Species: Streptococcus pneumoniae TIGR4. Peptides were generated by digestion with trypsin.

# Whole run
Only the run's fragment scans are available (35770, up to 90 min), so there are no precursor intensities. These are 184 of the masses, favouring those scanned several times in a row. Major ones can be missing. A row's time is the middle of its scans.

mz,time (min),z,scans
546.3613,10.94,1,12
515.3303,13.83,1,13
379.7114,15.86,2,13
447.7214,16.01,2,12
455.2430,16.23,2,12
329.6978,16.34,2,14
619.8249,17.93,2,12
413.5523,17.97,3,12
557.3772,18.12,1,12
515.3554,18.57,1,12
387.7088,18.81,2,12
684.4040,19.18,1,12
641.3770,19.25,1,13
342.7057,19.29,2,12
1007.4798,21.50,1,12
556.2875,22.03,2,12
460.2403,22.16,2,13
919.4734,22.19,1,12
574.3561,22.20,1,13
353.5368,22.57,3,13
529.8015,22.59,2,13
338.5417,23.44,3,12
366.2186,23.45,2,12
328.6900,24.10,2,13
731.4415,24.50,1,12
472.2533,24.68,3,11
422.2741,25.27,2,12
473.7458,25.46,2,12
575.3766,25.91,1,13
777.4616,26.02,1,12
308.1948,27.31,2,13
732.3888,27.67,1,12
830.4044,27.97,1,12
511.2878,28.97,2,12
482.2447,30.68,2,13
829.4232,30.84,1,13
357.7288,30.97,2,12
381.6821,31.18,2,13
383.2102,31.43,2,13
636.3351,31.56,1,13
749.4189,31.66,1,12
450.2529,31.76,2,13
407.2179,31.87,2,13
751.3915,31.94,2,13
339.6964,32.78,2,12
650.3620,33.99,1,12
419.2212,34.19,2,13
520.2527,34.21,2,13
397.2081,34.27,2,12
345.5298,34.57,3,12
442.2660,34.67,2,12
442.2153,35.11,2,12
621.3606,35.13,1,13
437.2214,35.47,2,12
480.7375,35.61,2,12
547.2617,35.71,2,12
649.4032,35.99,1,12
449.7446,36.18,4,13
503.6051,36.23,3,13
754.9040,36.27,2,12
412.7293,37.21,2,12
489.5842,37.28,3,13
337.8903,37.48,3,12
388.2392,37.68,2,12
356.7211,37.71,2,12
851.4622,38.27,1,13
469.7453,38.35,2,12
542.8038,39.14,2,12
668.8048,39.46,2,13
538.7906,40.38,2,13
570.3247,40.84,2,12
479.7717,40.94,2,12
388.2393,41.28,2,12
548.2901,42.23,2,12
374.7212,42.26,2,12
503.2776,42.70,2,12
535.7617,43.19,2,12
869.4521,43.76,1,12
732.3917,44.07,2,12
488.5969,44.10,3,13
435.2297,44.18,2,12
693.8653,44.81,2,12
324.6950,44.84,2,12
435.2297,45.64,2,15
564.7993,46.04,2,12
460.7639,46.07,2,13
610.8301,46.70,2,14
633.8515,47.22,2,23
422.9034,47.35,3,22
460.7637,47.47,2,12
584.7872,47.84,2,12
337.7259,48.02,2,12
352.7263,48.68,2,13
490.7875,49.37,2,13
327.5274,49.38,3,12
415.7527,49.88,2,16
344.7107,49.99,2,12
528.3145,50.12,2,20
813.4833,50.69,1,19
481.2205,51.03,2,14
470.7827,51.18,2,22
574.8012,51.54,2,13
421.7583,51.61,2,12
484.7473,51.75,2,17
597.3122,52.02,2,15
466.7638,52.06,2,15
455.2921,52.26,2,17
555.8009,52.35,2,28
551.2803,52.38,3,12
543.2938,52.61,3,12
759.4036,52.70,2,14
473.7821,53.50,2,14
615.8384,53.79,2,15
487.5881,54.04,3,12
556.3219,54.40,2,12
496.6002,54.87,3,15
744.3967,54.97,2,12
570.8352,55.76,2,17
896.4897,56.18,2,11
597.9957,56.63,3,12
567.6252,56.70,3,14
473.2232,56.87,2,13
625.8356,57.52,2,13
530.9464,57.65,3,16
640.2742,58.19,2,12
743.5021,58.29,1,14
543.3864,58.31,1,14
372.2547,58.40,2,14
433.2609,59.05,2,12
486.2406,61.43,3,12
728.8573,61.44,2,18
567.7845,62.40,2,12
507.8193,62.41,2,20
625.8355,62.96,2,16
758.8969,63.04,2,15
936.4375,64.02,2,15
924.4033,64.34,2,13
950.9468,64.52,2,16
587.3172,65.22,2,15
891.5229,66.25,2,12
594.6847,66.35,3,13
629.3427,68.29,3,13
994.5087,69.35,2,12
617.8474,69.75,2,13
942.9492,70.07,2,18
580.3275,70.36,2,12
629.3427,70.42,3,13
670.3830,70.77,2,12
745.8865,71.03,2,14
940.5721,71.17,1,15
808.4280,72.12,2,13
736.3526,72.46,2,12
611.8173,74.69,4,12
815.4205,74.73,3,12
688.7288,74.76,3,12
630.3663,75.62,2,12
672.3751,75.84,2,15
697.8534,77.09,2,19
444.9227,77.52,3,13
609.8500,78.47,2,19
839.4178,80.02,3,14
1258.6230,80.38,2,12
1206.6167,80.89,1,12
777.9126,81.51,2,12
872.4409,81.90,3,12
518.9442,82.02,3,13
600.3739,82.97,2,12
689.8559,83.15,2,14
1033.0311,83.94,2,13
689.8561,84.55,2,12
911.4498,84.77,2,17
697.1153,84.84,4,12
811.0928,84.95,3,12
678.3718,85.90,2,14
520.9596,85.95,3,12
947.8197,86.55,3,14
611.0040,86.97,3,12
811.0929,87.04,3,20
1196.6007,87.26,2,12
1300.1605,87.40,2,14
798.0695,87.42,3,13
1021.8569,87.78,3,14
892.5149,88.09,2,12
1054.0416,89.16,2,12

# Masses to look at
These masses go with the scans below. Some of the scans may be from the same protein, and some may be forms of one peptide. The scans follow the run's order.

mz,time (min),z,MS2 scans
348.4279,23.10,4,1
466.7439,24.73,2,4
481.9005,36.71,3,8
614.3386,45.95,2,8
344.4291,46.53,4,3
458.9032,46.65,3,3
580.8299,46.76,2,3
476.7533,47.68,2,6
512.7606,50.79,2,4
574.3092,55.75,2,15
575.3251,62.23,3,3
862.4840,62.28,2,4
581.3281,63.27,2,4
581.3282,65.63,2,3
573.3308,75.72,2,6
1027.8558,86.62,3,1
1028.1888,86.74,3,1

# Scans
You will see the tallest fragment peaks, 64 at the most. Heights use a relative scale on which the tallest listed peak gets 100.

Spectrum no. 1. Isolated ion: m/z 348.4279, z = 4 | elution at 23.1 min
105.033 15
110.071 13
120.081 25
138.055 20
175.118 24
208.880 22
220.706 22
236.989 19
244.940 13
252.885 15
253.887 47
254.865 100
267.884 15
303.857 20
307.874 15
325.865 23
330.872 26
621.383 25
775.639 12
Peak assignments: immonium H at 110.07, y1 at 175.12, y5 at 621.38
Matches:
#1 AM[Oxidation]ADLDHPHIVR	60%
Source protein: Serine/threonine-protein kinase StkP (stkP, Q97PA9), if the peptide is right

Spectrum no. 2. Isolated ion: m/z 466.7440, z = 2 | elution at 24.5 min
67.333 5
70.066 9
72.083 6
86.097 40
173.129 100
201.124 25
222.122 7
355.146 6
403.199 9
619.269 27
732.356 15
Peak assignments: immonium L/I at 86.10, a2 at 173.13, b2 at 201.12, y3 at 403.20, y5 at 619.27, y6 at 732.36
Matches:
#1 SLLSENNR	90%
Source protein: Membrane protein (SP_0859, A0A0H2UPN3)

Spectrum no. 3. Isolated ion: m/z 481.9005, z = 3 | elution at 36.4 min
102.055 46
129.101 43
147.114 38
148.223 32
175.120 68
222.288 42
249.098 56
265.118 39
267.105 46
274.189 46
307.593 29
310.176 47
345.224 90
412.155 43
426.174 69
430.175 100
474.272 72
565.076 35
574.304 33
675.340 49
Peak assignments: a1 at 102.06, y1 at 175.12, b2-H2O at 249.10, b2 at 267.11, y2 at 274.19, y3 at 345.22, b3 at 430.18, y4 at 474.27
Matches:
#1 EHYPLSNEEAVR	99%
Source protein: Serine/threonine-protein kinase StkP (stkP, Q97PA9)

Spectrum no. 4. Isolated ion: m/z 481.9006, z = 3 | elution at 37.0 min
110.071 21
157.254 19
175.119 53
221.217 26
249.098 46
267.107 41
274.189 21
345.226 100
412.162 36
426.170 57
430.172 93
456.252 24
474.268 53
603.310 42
Same precursor as scan 3. The peaks in common include that scan's b2, b3, y1, y2, y3 and y4.
Peak assignments: immonium H at 110.07, y1 at 175.12, b2-H2O at 249.10, b2 at 267.11, y2 at 274.19, y3 at 345.23, b3-H2O at 412.16, b3 at 430.17, y4-H2O at 456.25, y4 at 474.27, y5 at 603.31
Matches:
#1 EHYPLSNEEAVR	99%
Source protein: Serine/threonine-protein kinase StkP (stkP, Q97PA9)

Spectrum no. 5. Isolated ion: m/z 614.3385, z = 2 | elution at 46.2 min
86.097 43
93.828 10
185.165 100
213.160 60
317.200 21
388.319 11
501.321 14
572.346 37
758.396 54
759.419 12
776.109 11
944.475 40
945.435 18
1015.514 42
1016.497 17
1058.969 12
Peak assignments: immonium L/I at 86.10, a2 at 185.17, b2 at 213.16, y5 at 501.32, y6 at 572.35, y10 at 944.48, y11 at 1015.51
Matches:
#1 VLAGEGEAAIAAR	90%
Source protein: LysM domain-containing protein (SP_1604, A0A0H2UR49)

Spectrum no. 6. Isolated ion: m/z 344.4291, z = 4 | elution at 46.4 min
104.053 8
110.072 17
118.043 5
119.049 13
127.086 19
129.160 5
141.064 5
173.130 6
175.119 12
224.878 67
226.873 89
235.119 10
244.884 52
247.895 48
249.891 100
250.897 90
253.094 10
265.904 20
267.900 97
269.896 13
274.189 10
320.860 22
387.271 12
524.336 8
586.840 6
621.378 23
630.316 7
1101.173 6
Peak assignments: immonium M at 104.05, immonium H at 110.07, y1 at 175.12, y2 at 274.19, y3 at 387.27, y4 at 524.34, y5 at 621.38
Matches:
#1 AMADLDHPHIVR	90%
Source protein: Serine/threonine-protein kinase StkP (stkP, Q97PA9)

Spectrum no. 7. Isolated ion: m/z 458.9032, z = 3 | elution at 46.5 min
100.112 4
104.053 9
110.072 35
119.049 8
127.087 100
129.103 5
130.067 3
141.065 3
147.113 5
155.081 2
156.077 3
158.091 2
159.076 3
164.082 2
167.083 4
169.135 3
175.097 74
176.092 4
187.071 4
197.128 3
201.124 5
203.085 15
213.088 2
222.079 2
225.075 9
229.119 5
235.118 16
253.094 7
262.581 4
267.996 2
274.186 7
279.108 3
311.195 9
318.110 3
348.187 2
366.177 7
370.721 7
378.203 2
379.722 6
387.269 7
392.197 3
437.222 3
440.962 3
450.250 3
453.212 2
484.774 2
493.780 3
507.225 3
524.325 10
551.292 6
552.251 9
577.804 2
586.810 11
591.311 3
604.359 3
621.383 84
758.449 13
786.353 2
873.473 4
Same neutral mass as scan 6, in a different charge state and at about the same time. Shared peaks include scan 6's y2, y3, y4 and y5.
Peak assignments: immonium M at 104.05, immonium H at 110.07, y1-NH3 at 158.09, AD-CO internal at 159.08, AD internal at 187.07, DL-CO internal at 201.12, b2 at 203.09, DL internal at 229.12, HP internal at 235.12, DH internal at 253.09, y2 at 274.19, y5^2+ at 311.20, MAD internal at 318.11, LDH internal at 366.18, y6^2+ at 379.72, y3 at 387.27, y8-H2O^2+ at 484.77, y8^2+ at 493.78, y4 at 524.33, y9^2+ at 551.29, y10-H2O^2+ at 577.80, y10^2+ at 586.81, y5-NH3 at 604.36, y5 at 621.38, y6 at 758.45, y7 at 873.47
Matches:
#1 AMADLDHPHIVR	99%
Source protein: Serine/threonine-protein kinase StkP (stkP, Q97PA9)

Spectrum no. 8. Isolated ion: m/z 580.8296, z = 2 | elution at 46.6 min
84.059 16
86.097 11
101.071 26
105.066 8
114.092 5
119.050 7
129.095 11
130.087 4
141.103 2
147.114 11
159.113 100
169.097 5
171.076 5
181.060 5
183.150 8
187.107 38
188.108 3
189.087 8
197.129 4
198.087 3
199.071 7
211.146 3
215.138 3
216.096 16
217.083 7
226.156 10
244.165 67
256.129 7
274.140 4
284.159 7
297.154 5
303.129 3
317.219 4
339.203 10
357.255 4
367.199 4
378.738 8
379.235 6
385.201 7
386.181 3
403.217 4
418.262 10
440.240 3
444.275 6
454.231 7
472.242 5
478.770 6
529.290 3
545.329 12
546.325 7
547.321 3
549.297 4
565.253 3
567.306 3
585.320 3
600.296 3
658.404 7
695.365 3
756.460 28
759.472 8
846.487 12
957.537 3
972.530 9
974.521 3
Peak assignments: immonium L/I at 86.10, immonium Q at 101.07, y1-NH3 at 130.09, y1 at 147.11, a2 at 159.11, b2-H2O at 169.10, ST-H2O internal at 171.08, IP-CO internal at 183.15, b2 at 187.11, ST internal at 189.09, TL-H2O internal at 197.13, SQ-H2O internal at 198.09, IP internal at 211.15, TL internal at 215.14, SQ internal at 216.10, y2-H2O at 226.16, y2 at 244.17, b3-H2O at 297.15, SQS internal at 303.13, y3 at 357.26, STLT internal at 403.22, y4 at 444.28, y9-H2O^2+ at 478.77, y5 at 545.33, y6 at 658.40, y7 at 759.47, y8 at 846.49, y9-NH3 at 957.54
Matches:
#1 VSQSTLTSIPK	99%
Source protein: Serine/threonine-protein kinase StkP (stkP, Q97PA9)
Probable second peptide in the scan: SVSEPLQTGLK, charge 2, m/z 579.82; its peaks: b3 at 274.14, y3 at 317.22, y5 at 546.33, y7 at 756.46, y9 at 972.53

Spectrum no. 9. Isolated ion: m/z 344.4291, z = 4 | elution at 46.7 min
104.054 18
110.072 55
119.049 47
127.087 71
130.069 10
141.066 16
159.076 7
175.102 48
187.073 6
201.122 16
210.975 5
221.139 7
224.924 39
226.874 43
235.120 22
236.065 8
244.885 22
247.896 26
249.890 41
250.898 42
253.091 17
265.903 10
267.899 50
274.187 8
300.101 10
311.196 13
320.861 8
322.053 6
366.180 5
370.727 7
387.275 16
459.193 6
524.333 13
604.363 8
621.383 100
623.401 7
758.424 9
The same precursor as scan 6 and at about the same time. Recurring here: scan 6's y2, y3, y4 and y5.
Peak assignments: immonium M at 104.05, immonium H at 110.07, y2 at 274.19, y5^2+ at 311.20, LDH internal at 366.18, y3 at 387.28, y4 at 524.33, y5-NH3 at 604.36, y5 at 621.38
Matches:
#1 AMADLDHPHIVR	90%
Source protein: Serine/threonine-protein kinase StkP (stkP, Q97PA9)

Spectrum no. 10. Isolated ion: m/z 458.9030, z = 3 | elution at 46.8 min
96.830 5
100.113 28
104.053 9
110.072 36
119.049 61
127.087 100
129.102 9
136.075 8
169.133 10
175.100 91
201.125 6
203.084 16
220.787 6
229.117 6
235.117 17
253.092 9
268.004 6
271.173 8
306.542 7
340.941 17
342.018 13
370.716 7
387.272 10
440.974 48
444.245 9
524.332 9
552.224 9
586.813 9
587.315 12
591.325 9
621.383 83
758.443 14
The same neutral mass as scan 6, at another charge and at about the same time. Recurring here: scan 6's y3, y4 and y5.
Peak assignments: immonium M at 104.05, immonium H at 110.07, b2 at 203.08, y3 at 387.27, y4 at 524.33, y10^2+ at 586.81, y10^2+ isotope at 587.32, y5 at 621.38, y6 at 758.44
Matches:
#1 AMADLDHPHIVR	90%
Source protein: Serine/threonine-protein kinase StkP (stkP, Q97PA9)

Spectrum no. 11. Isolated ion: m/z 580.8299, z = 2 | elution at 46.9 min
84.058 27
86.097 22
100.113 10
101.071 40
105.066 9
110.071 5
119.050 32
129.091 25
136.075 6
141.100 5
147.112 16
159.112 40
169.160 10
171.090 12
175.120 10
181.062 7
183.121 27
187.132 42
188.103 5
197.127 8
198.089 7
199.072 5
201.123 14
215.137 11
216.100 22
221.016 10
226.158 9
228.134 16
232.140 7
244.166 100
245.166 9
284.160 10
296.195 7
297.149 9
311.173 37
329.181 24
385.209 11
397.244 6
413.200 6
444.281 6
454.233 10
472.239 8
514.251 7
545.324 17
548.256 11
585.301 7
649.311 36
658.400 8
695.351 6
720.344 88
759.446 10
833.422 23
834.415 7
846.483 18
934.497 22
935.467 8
Same precursor as scan 8 and at about the same time. The peaks in common include that scan's y1, y2, y4, y5, y6 and y8.
Peak assignments: immonium L/I at 86.10, immonium Q at 101.07, y1 at 147.11, a2 at 159.11, y2 at 244.17, b3-H2O at 297.15, y4 at 444.28, y5 at 545.32, y6 at 658.40, y7 at 759.45, y8 at 846.48
Matches:
#1 VSQSTLTSIPK	99%
Source protein: Serine/threonine-protein kinase StkP (stkP, Q97PA9)
Probable second peptide in the scan: GAVTIATNMAGR, charge 2, m/z 581.31; its peaks: b3 at 228.13, y2 at 232.14, b4 at 329.18, y5 at 548.26, y8 at 833.42

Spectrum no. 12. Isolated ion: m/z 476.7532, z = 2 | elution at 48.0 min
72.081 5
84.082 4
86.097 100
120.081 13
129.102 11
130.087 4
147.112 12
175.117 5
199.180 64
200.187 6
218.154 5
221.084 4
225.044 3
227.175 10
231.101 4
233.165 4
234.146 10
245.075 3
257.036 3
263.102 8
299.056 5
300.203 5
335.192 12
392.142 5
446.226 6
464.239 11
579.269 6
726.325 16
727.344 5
Peak assignments: immonium K-NH3 at 84.08, immonium L/I at 86.10, immonium F at 120.08, y1-H2O at 129.10, y1-NH3 at 130.09, y1 at 147.11, a2 at 199.18, b2 at 227.18, y2 at 234.15, DE internal at 245.08, FD internal at 263.10, y3 at 335.19, FDE internal at 392.14, y4-H2O at 446.23, y4 at 464.24, y5 at 579.27, y6 at 726.33
Matches:
#1 LIFDETSK	99%
Source protein: Serine/threonine-protein kinase StkP (stkP, Q97PA9)

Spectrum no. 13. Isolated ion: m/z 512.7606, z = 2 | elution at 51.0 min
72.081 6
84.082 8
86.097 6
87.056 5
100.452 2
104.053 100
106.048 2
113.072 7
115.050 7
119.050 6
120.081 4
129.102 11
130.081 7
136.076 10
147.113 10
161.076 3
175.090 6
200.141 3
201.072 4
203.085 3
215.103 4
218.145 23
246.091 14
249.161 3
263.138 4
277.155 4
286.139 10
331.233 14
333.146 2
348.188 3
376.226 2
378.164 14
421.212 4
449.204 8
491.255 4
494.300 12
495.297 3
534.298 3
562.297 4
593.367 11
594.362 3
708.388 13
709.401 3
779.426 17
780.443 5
Peak assignments: immonium V at 72.08, immonium K-NH3 at 84.08, immonium L/I at 86.10, a2 at 87.06, immonium M at 104.05, b2 at 115.05, y1-H2O at 129.10, immonium Y at 136.08, y1 at 147.11, MA-CO internal at 175.09, y2-H2O at 200.14, MA internal at 203.09, DV internal at 215.10, b3 at 246.09, YL-CO internal at 249.16, VY internal at 263.14, YL internal at 277.16, ADV internal at 286.14, y3 at 331.23, VYL internal at 376.23, DVY internal at 378.16, ADVY internal at 449.20, y4 at 494.30, y5 at 593.37, y6 at 708.39, y7 at 779.43
Matches:
#1 GGMADVYLAK	99%
Source protein: Serine/threonine-protein kinase StkP (stkP, Q97PA9)

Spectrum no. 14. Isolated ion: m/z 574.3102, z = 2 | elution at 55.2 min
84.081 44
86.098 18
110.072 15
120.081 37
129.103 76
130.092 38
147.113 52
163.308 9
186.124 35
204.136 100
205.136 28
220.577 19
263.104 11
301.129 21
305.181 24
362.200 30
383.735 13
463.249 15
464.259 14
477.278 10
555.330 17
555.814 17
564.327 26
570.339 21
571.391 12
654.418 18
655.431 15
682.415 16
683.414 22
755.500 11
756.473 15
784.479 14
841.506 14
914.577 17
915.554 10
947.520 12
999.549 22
Peak assignments: immonium K-NH3 at 84.08, immonium L/I at 86.10, y1-H2O at 129.10, y1 at 147.11, y2-H2O at 186.12, y2 at 204.14, y3 at 305.18, y4 at 362.20, y5 at 463.25
Matches:
#1 AQILMGATGTGK	90%
Source protein: UvrABC system protein B (uvrB, Q54986)

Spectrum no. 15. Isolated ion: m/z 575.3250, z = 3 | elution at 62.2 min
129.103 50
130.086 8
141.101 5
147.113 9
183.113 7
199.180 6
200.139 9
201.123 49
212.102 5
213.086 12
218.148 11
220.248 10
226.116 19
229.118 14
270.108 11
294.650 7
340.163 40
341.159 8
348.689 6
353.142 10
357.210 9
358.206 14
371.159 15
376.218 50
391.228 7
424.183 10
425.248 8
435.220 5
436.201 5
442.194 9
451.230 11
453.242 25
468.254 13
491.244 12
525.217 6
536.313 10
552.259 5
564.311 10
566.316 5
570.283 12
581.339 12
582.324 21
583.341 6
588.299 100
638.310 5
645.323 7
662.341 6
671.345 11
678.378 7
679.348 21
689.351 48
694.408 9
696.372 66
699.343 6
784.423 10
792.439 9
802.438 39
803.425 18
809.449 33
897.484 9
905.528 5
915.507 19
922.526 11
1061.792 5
Peak assignments: y1-H2O at 129.10, y1-NH3 at 130.09, y1 at 147.11, y2-H2O at 200.14, a2 at 201.12, PD internal at 213.09, y2 at 218.15, PQ internal at 226.12, b2 at 229.12, PDG internal at 270.11, y6^2+ at 294.65, PQN internal at 340.16, b6^2+ at 348.69, b3 at 357.21, y4-H2O at 358.21, y4 at 376.22, PDGTA internal at 442.19, PQNI internal at 453.24, KPQN internal at 468.25, y5 at 491.24, b5-H2O at 564.31, y6-H2O at 570.28, b5 at 582.32, y6 at 588.30, y7-H2O at 671.35, b6-NH3 at 679.35, y7 at 689.35, b6 at 696.37, y8-H2O at 784.42, b7-NH3 at 792.44, y8 at 802.44, b7 at 809.45, y9 at 915.51, b8 at 922.53
Matches:
#1 DLKPQNILLTPDGTAK	99%
Source protein: Serine/threonine-protein kinase StkP (stkP, Q97PA9)

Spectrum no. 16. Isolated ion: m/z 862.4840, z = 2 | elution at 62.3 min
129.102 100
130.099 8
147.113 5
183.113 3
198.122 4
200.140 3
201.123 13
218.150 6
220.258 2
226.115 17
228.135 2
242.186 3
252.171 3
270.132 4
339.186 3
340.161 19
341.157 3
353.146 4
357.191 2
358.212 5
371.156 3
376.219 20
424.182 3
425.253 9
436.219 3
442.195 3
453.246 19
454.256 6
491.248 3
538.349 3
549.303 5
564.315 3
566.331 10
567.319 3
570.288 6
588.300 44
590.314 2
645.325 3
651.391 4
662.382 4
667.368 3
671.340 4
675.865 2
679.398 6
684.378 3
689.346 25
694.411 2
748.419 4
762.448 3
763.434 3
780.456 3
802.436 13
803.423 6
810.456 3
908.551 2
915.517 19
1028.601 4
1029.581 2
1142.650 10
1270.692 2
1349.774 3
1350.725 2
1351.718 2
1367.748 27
Same neutral mass as scan 15, in a different charge state and at about the same time. Recurring here: that scan's y1, y2, y4, y5, y6, y7, y8 and y9.
Peak assignments: y1-H2O at 129.10, y1 at 147.11, y2-H2O at 200.14, a2 at 201.12, y2 at 218.15, NI internal at 228.14, LK internal at 242.19, PQN internal at 340.16, y4-H2O at 358.21, TPDG internal at 371.16, y4 at 376.22, PDGTA internal at 442.20, PQNI internal at 453.25, y5 at 491.25, b5-H2O at 564.32, PQNIL internal at 566.33, y6-H2O at 570.29, y6 at 588.30, y7-H2O at 671.34, y13-NH3^2+ at 675.87, y13^2+ at 684.38, y7 at 689.35, y14^2+ at 748.42, y8 at 802.44, y9 at 915.52, y10 at 1028.60, y11 at 1142.65, y12 at 1270.69, y13-NH3 at 1350.73, y13-NH3 isotope at 1351.72, y13 at 1367.75
Matches:
#1 DLKPQNILLTPDGTAK	99%
Source protein: Serine/threonine-protein kinase StkP (stkP, Q97PA9)

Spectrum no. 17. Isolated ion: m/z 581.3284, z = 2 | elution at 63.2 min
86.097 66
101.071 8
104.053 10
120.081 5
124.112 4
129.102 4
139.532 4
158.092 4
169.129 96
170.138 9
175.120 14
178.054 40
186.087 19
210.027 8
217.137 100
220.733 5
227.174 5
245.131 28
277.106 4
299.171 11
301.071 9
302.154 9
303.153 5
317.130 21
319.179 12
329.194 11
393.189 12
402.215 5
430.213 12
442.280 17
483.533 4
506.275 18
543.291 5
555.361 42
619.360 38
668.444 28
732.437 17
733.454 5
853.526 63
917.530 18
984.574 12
Peak assignments: immonium L/I at 86.10, immonium Q at 101.07, immonium M at 104.05, y1-NH3 at 158.09, y1 at 175.12, GQ internal at 186.09, a2 at 217.14, IL internal at 227.17, b2 at 245.13, GQI internal at 299.17, b3 at 302.15, MGQ internal at 317.13, y3-CH4SO at 329.19, y3 at 393.19, a4 at 402.22, b4 at 430.21, y4-CH4SO at 442.28, y4 at 506.28, b5 at 543.29, y5-CH4SO at 555.36, y5 at 619.36, y6-CH4SO at 668.44, y6 at 732.44, y8-CH4SO at 853.53, y8 at 917.53
Matches:
#1 IMGQILLAM[Oxidation]R	99%
Source protein: Serine/threonine-protein kinase StkP (stkP, Q97PA9)

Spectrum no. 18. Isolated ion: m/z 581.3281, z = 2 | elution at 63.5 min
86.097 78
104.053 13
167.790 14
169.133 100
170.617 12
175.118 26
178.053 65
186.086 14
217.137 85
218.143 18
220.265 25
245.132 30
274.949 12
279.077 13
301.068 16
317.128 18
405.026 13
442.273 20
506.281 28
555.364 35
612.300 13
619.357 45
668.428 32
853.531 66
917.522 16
The same precursor as scan 17 and at about the same time. Recurring here: scan 17's b2, y1, y4, y5 and y8.
Peak assignments: immonium L/I at 86.10, immonium M at 104.05, y1 at 175.12, a2 at 217.14, b2 at 245.13, MGQ internal at 317.13, y4-CH4SO at 442.27, y4 at 506.28, y5-CH4SO at 555.36, y5 at 619.36, y8 at 917.52
Matches:
#1 IMGQILLAM[Oxidation]R	90%
Source protein: Serine/threonine-protein kinase StkP (stkP, Q97PA9)

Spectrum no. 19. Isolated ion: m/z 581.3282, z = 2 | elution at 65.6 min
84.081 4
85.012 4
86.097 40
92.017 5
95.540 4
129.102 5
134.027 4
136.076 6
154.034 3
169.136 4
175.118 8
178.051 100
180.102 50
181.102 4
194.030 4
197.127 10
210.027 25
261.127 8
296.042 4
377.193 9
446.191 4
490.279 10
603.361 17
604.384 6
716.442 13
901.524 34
Peak assignments: immonium L/I at 86.10, y1 at 175.12, b2-CH4SO at 197.13, b2 at 261.13, y3 at 377.19, y4 at 490.28, y5 at 603.36, y6 at 716.44, y8 at 901.52
Matches:
#1 IM[Oxidation]GQILLAMR	99%
Source protein: Serine/threonine-protein kinase StkP (stkP, Q97PA9)

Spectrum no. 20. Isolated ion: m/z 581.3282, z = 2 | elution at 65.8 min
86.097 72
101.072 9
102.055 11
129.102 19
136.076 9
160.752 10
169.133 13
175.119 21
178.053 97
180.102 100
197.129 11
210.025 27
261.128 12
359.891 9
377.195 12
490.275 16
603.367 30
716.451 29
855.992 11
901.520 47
Same precursor as scan 19 and at about the same time. Recurring here: that scan's b2, y1, y3, y4, y5, y6 and y8.
Peak assignments: immonium L/I at 86.10, immonium Q at 101.07, y1 at 175.12, b2-CH4SO at 197.13, b2 at 261.13, y3 at 377.20, y4 at 490.28, y5 at 603.37, y6 at 716.45, y8 at 901.52
Matches:
#1 IM[Oxidation]GQILLAMR	99%
Source protein: Serine/threonine-protein kinase StkP (stkP, Q97PA9)

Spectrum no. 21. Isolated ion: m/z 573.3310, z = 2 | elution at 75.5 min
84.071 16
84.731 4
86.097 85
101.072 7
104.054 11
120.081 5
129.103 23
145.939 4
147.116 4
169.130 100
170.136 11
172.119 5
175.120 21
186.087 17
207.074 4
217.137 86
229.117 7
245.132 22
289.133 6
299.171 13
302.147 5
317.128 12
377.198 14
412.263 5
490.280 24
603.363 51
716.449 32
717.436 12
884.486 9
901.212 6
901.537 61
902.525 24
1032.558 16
Compared with scan 18, the neutral mass is about 15.99 Da lighter. Recurring here: that scan's b2 and y1. Shifted by that mass: that scan's y4 to 490.28, y5 to 603.36, y8 to 901.54.
Peak assignments: immonium L/I at 86.10, immonium Q at 101.07, immonium M at 104.05, y1 at 175.12, GQ internal at 186.09, a2 at 217.14, b2 at 245.13, y2-NH3 at 289.13, GQI internal at 299.17, b3 at 302.15, MGQ internal at 317.13, y3 at 377.20, y4 at 490.28, y5 at 603.36, y6 at 716.45, y8-NH3 at 884.49, y8 at 901.54, y9 at 1032.56
Matches:
#1 IMGQILLAMR	99%
Source protein: Serine/threonine-protein kinase StkP (stkP, Q97PA9)

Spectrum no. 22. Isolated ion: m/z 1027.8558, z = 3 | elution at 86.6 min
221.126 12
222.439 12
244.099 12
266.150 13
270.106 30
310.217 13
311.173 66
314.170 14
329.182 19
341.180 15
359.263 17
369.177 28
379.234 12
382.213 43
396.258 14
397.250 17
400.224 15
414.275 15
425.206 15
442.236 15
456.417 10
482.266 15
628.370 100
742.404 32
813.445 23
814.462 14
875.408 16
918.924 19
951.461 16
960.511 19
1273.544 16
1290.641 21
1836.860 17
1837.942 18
Peak assignments: PGD internal at 270.11, b4-H2O at 311.17, LEA internal at 314.17, b4 at 329.18, y3 at 359.26, PGDV internal at 369.18, y6 at 628.37, y7 at 742.40, y8 at 813.45, y9 at 960.51, y12 at 1290.64
Matches:
#1 AGISIAQLEALNPGHM[Oxidation]ATGSWFANPGDVIK	60%
Source protein: LysM domain-containing protein (SP_1604, A0A0H2UR49), if the peptide is right

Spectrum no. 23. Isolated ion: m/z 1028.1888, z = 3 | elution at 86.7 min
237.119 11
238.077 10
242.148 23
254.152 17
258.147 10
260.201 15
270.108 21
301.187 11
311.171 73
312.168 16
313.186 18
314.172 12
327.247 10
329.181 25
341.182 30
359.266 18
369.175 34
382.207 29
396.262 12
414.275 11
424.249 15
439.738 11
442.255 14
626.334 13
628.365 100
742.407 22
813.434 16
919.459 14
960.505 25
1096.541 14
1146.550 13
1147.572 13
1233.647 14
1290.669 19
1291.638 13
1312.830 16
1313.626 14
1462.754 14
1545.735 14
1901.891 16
Peak assignments: b3 at 242.15, y2 at 260.20, PGD internal at 270.11, a4 at 301.19, b4-H2O at 311.17, IAQ internal at 313.19, LEA internal at 314.17, b4 at 329.18, y3 at 359.27, PGDV internal at 369.18, LNPG internal at 382.21, b5-H2O at 424.25, y6 at 628.37, y7 at 742.41, y8 at 813.43, y9 at 960.51, y11 at 1233.65, y12 at 1290.67, y14 at 1462.75
Matches:
#1 AGISIAQLEALNPGHM[Oxidation]ATGSWFANPGDVIK with an M+1 precursor	85%
Source protein: LysM domain-containing protein (SP_1604, A0A0H2UR49)

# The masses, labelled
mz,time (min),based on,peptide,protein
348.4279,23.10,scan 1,AM[Oxidation]ADLDHPHIVR (uncertain),"stkP, if the peptide is right"
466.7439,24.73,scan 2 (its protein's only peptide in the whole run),SLLSENNR,Membrane protein (A0A0H2UPN3) (rests on one peptide)
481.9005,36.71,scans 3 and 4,EHYPLSNEEAVR,stkP
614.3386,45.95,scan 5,VLAGEGEAAIAAR,LysM domain-containing protein (A0A0H2UR49)
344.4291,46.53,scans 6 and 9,AMADLDHPHIVR,stkP
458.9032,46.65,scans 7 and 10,AMADLDHPHIVR,stkP
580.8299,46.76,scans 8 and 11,VSQSTLTSIPK,stkP
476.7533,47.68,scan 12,LIFDETSK,stkP
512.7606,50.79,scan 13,GGMADVYLAK,stkP
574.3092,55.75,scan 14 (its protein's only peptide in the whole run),AQILMGATGTGK,uvrB (rests on one peptide)
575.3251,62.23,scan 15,DLKPQNILLTPDGTAK,stkP
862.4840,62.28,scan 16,DLKPQNILLTPDGTAK,stkP
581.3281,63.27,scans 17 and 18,IMGQILLAM[Oxidation]R,stkP
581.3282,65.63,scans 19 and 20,IM[Oxidation]GQILLAMR,stkP
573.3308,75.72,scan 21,IMGQILLAMR,stkP
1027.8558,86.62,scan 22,AGISIAQLEALNPGHM[Oxidation]ATGSWFANPGDVIK (uncertain),"LysM domain-containing protein (A0A0H2UR49), if the peptide is right"
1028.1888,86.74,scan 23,AGISIAQLEALNPGHM[Oxidation]ATGSWFANPGDVIK with an M+1 precursor,LysM domain-containing protein (A0A0H2UR49)

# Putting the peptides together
- Scans 3, 4, 6, 7, 8, 9, 10, 11, 12, 13, 15, 16, 17, 18, 19, 20 and 21: 7 peptides of Serine/threonine-protein kinase StkP (stkP, Q97PA9). These scans cover residues 21-30, 64-75, 104-125, 136-151, 283-290 and 299-309 of its 659 residues. Scan 1 may belong here too.
- Scans 5 and 23: 2 peptides of LysM domain-containing protein (SP_1604, A0A0H2UR49). These scans cover residues 114-156 of its 158 residues. Scan 22 may belong here too.